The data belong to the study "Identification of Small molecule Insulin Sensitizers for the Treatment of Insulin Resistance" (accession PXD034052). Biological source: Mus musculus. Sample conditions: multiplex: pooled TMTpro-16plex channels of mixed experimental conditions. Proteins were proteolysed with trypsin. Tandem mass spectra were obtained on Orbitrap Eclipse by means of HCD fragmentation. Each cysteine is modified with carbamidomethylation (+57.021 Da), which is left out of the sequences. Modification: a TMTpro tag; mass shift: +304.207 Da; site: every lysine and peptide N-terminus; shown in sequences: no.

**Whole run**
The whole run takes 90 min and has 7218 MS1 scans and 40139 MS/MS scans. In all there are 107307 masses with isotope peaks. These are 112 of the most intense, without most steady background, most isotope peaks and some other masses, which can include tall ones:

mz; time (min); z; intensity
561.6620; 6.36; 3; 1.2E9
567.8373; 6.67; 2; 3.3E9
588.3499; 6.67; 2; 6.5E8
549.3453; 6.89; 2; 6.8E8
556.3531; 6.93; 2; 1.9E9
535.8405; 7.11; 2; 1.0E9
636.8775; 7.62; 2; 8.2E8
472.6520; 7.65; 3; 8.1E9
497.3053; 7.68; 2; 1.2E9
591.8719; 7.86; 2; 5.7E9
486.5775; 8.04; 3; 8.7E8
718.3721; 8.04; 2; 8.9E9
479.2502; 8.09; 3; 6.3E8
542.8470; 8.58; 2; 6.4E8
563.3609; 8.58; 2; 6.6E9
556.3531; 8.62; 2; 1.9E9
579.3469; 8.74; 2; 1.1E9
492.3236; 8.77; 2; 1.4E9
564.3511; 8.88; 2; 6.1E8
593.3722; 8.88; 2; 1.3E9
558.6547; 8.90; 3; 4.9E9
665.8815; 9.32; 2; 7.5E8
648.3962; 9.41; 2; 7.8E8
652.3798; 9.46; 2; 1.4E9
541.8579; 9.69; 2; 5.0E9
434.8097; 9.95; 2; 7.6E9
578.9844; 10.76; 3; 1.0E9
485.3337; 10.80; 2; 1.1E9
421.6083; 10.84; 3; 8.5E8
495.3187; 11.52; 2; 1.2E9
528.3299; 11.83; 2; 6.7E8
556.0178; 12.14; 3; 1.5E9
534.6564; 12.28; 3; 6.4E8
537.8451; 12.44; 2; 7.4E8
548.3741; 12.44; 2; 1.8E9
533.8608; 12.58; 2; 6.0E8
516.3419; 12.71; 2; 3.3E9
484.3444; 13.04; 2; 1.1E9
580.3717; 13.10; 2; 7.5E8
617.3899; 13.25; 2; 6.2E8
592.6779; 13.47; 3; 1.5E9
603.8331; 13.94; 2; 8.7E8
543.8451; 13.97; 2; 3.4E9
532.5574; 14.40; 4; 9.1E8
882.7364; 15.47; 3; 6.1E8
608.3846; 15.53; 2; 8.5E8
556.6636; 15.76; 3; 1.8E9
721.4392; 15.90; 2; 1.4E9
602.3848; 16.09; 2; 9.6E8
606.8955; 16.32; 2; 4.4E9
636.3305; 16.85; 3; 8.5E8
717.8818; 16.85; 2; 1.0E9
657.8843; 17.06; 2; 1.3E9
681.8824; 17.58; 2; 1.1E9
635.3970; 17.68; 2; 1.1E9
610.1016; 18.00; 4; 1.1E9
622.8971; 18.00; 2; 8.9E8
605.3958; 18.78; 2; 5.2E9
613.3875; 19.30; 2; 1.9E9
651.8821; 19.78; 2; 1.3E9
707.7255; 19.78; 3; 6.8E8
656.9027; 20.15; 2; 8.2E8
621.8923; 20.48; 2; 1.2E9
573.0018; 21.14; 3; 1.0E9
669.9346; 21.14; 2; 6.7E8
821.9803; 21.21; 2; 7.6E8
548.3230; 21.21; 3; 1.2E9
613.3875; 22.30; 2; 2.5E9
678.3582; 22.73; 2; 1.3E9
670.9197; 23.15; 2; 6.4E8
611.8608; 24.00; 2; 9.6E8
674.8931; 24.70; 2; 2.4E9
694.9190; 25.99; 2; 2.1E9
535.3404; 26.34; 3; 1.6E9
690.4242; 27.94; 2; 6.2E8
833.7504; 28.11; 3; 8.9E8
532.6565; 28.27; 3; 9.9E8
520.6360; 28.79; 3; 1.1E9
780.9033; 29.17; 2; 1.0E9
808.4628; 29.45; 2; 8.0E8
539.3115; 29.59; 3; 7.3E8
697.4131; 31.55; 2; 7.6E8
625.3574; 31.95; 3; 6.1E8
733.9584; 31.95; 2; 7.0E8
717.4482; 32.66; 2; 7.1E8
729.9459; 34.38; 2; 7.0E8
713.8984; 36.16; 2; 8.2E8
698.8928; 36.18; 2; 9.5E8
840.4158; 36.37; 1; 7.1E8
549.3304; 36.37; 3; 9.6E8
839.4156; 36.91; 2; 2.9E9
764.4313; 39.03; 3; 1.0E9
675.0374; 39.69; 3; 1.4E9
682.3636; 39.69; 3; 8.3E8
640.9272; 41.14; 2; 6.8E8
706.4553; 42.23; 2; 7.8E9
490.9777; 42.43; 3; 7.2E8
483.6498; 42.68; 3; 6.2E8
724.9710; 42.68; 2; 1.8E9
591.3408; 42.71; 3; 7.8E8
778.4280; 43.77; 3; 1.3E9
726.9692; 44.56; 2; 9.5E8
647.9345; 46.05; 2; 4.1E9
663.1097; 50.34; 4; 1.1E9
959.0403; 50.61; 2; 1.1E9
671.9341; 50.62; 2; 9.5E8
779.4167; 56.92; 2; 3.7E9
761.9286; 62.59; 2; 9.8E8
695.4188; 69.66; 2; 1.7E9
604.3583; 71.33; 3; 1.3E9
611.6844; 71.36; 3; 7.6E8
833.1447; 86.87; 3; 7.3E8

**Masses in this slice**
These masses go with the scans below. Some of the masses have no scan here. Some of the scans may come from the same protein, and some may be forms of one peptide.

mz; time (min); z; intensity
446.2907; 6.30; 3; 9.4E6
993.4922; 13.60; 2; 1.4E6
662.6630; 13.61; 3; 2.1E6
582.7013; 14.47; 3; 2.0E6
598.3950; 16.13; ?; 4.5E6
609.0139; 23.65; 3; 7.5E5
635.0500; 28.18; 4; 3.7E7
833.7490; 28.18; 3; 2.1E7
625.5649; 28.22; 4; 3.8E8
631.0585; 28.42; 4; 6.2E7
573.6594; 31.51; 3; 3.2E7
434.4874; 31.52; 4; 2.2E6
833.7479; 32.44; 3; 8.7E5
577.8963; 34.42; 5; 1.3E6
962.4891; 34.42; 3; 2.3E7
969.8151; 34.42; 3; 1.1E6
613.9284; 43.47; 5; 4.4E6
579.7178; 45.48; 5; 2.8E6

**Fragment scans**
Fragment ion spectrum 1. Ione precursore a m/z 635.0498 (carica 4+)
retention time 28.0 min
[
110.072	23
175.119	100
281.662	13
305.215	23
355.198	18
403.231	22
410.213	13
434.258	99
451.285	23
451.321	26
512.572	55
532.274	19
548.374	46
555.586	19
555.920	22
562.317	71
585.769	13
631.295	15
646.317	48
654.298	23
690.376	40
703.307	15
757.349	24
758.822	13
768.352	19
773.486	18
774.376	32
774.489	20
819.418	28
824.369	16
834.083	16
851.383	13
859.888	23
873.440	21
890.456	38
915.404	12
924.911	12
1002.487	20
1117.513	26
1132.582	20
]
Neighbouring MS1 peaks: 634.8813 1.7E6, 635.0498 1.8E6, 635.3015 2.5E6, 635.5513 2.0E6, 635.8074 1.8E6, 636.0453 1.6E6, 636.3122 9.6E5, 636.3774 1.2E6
Rank 1: none found

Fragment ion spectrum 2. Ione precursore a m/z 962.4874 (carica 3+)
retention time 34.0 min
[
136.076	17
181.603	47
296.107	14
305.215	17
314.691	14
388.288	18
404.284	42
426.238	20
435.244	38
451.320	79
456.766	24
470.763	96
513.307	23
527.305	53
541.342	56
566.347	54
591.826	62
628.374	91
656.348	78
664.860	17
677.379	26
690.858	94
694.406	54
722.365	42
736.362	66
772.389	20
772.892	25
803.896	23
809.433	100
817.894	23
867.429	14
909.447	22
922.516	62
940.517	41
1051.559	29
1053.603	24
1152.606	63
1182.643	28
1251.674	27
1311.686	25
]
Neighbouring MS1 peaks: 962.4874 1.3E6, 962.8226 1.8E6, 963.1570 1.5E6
Rank 1: VHSPSGALEECYVTEIDQDK (0.99)
Matched peaks: 809.433 y4; 470.763 b7^2; 628.374 b3; 451.320 y1; 656.348 b10^2; 736.362 b11^2; 1152.606 y7; 591.826 b9^2; 922.516 y5; 541.342 b2; 566.347 y2; 694.406 y3; 527.305 b8^2; 404.284 b1; 940.517 b7; 435.244 b6^2; 1051.559 y6; 1182.643 b9; 1251.674 y8; 677.379 y3-NH3; 1311.686 b10; 1053.603 b8; 817.894 b12^2; 426.238 b6-H2O^2; 305.215 intact tag; 136.076 immonium Y; 314.691 b3^2; 867.429 b13^2

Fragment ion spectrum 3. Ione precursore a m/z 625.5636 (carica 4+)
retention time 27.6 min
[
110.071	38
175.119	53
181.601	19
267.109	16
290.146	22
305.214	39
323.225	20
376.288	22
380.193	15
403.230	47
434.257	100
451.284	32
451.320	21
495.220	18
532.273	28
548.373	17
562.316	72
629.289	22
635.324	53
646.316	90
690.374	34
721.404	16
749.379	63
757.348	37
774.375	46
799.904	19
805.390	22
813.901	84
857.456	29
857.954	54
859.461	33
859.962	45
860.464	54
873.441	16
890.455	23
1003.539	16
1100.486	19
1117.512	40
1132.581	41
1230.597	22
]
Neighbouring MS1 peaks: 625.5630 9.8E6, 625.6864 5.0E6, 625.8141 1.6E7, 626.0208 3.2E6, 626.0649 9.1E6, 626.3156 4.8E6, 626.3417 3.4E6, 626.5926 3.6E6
Rank 1: EQQEAIEHIDEVQNEIDR (0.99)
Matched peaks: 434.257 b1; 646.316 y5; 813.901 b11^2; 562.316 b2; 749.379 b10^2; 175.119 y1; 635.324 b8^2; 403.230 y3; 774.375 y6; 1132.581 b7; 1117.512 y9; 305.214 intact tag; 110.071 immonium H; 757.348 y6-NH3; 690.374 b3; 532.273 y4; 890.455 b5; 1230.597 y10; 629.289 y5-NH3; 805.390 y13^2; 290.146 y2; 1100.486 y9-NH3; 495.220 int(EHID); 1003.539 b6; 267.109 int(EH); 873.441 y7; 380.193 int(IEH)

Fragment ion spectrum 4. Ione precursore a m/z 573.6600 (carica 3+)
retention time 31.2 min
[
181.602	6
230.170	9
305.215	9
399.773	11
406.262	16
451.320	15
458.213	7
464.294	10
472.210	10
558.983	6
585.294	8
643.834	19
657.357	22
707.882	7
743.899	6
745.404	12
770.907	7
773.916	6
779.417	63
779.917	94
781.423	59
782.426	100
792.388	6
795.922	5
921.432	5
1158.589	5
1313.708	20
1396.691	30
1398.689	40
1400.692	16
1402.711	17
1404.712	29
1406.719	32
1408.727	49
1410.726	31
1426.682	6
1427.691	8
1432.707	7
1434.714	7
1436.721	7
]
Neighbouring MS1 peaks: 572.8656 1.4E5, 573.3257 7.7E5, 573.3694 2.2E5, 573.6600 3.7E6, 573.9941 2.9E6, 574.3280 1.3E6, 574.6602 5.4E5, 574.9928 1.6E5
Rank 1: unassigned

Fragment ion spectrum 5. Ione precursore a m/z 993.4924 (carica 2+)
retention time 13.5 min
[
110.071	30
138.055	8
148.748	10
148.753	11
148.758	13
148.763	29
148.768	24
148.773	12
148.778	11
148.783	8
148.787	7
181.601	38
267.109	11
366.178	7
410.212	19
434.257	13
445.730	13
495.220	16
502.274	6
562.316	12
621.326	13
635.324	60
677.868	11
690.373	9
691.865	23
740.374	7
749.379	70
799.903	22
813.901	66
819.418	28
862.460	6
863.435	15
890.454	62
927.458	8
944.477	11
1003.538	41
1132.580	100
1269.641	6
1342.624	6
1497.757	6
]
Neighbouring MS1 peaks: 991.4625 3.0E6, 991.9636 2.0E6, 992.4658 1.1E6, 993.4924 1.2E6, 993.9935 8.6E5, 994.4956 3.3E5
Compared with scan 3, the neutral mass is about 513.26 Da lighter. The peaks in common include scan 3's b2, b3, b5, b6, b7, b8^2, b10^2 and b11^2.
Rank 1: EQQEAIEHIDEVQN (0.99)
Matched peaks: 1132.580 b7; 749.379 b10^2; 813.901 b11^2; 890.454 b5; 635.324 b8^2; 1003.538 b6; 110.071 immonium H; 819.418 b4; 691.865 b9^2; 495.220 int(EHID); 863.435 b12^2; 434.257 b1; 562.316 b2; 267.109 int(EH); 690.373 b3; 927.458 b13^2; 366.178 int(HID); 740.374 b10-H2O^2; 862.460 a5; 1269.641 b8; 1497.757 b10

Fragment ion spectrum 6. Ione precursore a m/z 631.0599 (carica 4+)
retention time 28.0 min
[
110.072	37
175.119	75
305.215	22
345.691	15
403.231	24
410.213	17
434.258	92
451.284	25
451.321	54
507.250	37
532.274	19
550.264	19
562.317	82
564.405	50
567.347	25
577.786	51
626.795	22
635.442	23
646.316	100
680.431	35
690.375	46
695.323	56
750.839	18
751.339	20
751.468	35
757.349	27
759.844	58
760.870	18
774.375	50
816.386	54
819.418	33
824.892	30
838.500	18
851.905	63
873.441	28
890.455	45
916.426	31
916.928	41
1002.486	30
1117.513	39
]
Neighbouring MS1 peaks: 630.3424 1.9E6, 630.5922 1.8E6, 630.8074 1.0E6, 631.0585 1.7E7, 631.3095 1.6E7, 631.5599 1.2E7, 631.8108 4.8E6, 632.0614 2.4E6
Rank 1: unidentified

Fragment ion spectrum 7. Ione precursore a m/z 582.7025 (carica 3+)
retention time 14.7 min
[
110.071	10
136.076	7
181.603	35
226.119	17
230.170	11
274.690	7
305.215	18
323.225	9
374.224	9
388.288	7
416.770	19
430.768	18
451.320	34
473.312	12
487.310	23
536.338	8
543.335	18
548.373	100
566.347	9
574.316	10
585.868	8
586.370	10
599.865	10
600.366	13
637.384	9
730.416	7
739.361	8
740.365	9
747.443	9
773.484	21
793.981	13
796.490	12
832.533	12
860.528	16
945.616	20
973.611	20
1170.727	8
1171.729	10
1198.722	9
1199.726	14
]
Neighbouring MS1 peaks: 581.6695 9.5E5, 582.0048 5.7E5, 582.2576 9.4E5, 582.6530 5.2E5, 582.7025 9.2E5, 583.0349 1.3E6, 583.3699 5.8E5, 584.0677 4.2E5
Rank 1: RQSAILPQPK (0.95)
Matched peaks: 548.373 y2; 451.320 y1; 487.310 b6^2; 773.484 y4; 973.611 b6; 945.616 a6; 430.768 b5^2; 305.215 intact tag; 226.119 int(PQ); 860.528 b5; 600.366 b8^2 iso1; 832.533 a5; 599.865 b8^2; 1171.729 a8 iso1; 747.443 b4; 1198.722 b8; 374.224 b4^2; 1170.727 a8; 730.416 b4-NH3; 274.690 y2^2

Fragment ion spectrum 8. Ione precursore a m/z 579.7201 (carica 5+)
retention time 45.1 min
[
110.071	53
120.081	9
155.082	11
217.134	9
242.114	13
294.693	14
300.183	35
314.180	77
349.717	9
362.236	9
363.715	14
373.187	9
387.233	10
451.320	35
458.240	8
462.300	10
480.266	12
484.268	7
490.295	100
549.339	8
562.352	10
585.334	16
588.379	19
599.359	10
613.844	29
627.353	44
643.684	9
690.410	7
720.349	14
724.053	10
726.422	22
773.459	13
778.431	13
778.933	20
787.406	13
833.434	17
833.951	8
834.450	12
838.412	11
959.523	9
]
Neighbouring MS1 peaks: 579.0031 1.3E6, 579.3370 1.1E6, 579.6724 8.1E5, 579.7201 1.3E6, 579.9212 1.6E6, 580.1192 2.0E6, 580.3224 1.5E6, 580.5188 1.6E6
Rank 1: GQHVPGSPFQFT[Dehydrated]VGPLGEGGAHK (0.85)
Matched peaks: 490.295 b2; 314.180 b3^2; 110.071 immonium H; 627.353 b3; 451.320 y1; 613.844 y10^2; 726.422 b4; 778.933 y13^2 iso1; 588.379 y2; 585.334 y9^2; 294.693 y2^2; 363.715 b4^2; 778.431 y13^2; 773.459 y5; 242.114 int(PGS); 480.266 y7^2; 834.450 y14-NH3^2 iso1; 155.082 int(PG); 599.359 a3; 462.300 a2; 387.233 y5^2; 120.081 immonium F; 959.523 y7; 373.187 int(PFQ); 362.236 b1; 458.240 int(QFT[Dehydrated]V); 833.951 y14-NH3^2; 484.268 b7^2

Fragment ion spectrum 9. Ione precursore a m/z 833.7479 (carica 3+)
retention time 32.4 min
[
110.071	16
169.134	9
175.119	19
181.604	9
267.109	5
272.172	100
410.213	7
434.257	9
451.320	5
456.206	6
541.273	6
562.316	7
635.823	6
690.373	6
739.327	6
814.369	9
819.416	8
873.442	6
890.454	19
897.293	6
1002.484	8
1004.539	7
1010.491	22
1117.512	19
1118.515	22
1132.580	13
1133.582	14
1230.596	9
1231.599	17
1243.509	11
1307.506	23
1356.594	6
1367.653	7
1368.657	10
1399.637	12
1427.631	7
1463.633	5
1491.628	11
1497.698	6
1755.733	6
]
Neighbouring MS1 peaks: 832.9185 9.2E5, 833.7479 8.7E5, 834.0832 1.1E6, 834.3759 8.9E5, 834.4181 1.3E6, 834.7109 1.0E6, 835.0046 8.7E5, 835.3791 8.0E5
Same neutral mass as scan 3, in a different charge state, but 5 min later. Recurring here: that scan's b2, b3, b5, b7, y1, y7, y9 and y10.
Rank 1: EQQEAIEHIDEVQNEIDR (0.99)
Matched peaks: 1118.515 y9 iso1; 1117.512 y9; 890.454 b5; 175.119 y1; 110.071 immonium H; 1133.582 b7 iso1; 1132.580 b7; 1368.657 y11 iso1; 1230.596 y10; 434.257 b1; 1002.484 y8; 819.416 b4; 1367.653 y11; 562.316 b2; 690.373 b3; 873.442 y7

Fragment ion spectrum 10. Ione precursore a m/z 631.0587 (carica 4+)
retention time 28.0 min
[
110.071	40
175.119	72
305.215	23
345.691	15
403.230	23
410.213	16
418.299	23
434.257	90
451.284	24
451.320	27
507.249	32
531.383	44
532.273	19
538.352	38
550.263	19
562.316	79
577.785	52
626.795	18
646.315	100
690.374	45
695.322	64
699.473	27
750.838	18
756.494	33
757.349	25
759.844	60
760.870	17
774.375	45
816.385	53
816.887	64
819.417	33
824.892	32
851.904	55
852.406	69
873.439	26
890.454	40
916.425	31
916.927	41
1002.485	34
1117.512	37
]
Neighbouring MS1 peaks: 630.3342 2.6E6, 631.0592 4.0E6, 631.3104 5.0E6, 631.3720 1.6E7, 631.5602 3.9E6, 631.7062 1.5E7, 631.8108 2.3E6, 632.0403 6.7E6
Rank 1: not identified

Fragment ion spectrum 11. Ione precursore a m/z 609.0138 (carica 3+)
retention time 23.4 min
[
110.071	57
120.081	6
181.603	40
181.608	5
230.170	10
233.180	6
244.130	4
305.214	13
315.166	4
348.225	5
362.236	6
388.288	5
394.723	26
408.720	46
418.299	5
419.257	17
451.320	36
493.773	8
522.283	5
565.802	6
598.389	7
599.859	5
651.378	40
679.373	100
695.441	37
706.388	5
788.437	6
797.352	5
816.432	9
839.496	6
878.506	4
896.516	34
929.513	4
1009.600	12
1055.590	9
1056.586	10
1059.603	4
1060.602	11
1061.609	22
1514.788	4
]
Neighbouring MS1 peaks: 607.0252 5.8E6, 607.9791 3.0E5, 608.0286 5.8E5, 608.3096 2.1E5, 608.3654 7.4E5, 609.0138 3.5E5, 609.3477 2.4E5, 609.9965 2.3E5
Rank 1: GGPYHIGGSPFK (0.99)
Matched peaks: 679.373 b4; 110.071 immonium H; 408.720 b5^2; 651.378 a4; 695.441 y3; 451.320 y1; 896.516 y6; 419.257 b2; 305.214 intact tag; 1009.600 y7; 816.432 b5; 493.773 b7^2; 598.389 y2; 120.081 immonium F; 362.236 b1; 788.437 a5; 839.496 y5; 565.802 b9^2; 522.283 b8^2; 348.225 y3^2; 929.513 b6; 878.506 y6-H2O; 315.166 int(IGGS)

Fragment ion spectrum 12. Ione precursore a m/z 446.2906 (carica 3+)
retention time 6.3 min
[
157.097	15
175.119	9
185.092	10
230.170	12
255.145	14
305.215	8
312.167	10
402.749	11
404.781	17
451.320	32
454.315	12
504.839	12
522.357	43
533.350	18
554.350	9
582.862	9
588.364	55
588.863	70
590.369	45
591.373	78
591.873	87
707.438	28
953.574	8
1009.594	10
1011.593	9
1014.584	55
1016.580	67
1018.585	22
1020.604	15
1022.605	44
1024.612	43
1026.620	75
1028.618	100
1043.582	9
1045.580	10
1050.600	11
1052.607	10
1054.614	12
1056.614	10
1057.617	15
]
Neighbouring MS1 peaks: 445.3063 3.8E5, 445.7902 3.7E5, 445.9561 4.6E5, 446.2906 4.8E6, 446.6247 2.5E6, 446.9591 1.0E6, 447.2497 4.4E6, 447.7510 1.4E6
Rank 1: AKVTGPR (0.90)
Matched peaks: 533.350 b5^2; 404.781 b2^2; 255.145 y2-NH3; 454.315 b3^2; 504.839 b4^2; 312.167 y3-NH3; 175.119 y1; 305.215 intact tag

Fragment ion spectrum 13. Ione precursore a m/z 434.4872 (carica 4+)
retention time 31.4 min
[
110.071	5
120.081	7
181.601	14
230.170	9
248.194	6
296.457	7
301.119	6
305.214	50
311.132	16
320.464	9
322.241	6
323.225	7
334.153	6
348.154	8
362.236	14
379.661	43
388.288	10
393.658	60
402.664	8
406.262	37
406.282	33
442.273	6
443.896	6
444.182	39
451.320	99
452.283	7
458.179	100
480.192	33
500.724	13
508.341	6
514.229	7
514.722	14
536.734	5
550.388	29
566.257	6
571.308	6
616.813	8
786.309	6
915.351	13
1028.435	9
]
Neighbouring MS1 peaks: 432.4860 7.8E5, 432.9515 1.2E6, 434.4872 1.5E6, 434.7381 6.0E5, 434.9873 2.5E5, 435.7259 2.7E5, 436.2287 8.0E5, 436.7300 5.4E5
Rank 1: TPCEEILVK + a calcium ion in place of two protons (+37.947 Da) (site open) (0.90)
Matched peaks: 451.320 y1; 305.214 intact tag; 406.262 b1; 550.388 y2; 616.813 y7^2

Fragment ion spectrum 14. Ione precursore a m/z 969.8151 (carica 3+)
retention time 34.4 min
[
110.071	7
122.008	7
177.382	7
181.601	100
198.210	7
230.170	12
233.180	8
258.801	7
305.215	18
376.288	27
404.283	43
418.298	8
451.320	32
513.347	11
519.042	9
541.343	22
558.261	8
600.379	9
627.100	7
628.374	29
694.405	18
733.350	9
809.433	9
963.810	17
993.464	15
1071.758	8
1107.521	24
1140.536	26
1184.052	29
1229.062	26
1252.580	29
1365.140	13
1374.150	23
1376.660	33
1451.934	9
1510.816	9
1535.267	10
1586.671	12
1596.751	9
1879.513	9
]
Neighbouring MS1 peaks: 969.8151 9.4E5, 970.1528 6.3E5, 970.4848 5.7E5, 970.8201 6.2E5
Rank 1: VHSPSGALEECYVTEIDQDK plus a sodium ion in place of a proton (+21.982 Da), site not determined (0.40)
Matched peaks: 404.283 b1; 451.320 y1; 1184.052 y18^2; 1252.580 y19^2; 628.374 b3; 376.288 a1; 1229.062 b19^2; 1140.536 y17^2; 1107.521 b17^2; 541.343 b2; 694.405 y3; 305.215 intact tag; 963.810 prec-H2O^3; 993.464 b15^2; 513.347 a2; 809.433 y4; 600.379 a3; 1596.751 y10; 110.071 immonium H

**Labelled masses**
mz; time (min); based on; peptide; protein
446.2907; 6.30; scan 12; AKVTGPR; Flna (or a close relative)
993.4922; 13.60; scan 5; EQQEAIEHIDEVQN; Set
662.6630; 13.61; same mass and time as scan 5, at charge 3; EQQEAIEHIDEVQN; Set
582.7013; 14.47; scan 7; RQSAILPQPK; Set
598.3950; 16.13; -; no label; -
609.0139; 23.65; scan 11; GGPYHIGGSPFK; Flna
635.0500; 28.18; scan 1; no label; -
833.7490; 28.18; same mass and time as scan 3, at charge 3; EQQEAIEHIDEVQNEIDR; Set
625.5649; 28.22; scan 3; EQQEAIEHIDEVQNEIDR; Set
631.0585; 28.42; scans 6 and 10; no label; -
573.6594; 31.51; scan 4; no label; -
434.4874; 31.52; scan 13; TPCEEILVK with a calcium ion in place of two protons (+37.947 Da) (unlocalised); Flna
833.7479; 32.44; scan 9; EQQEAIEHIDEVQNEIDR; Set
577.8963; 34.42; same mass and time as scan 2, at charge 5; VHSPSGALEECYVTEIDQDK; Flna
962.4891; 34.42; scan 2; VHSPSGALEECYVTEIDQDK; Flna
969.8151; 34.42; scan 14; VHSPSGALEECYVTEIDQDK + a sodium ion in place of a proton (+21.982 Da) (site open) (only a guess); Flna, if the peptide is right
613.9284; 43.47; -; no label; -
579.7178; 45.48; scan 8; GQHVPGSPFQFT[Dehydrated]VGPLGEGGAHK; Flna (or a close relative)

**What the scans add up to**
- Scans 2, 8, 11, 12 and 13: 5 peptides of Filamin-A (Flna, Q8BTM8). These scans cover residues 2218-2240, 2368-2387, 2502-2520 and 2599-2607 of its 2647 residues. 2 of the peptides could also come from a close relative. Scan 14 may belong here too.
- Scans 3, 5, 7 and 9: 3 peptides of Protein SET (Set, Q9EQU5). These scans cover residues 5-14 and 39-56 of its 289 residues.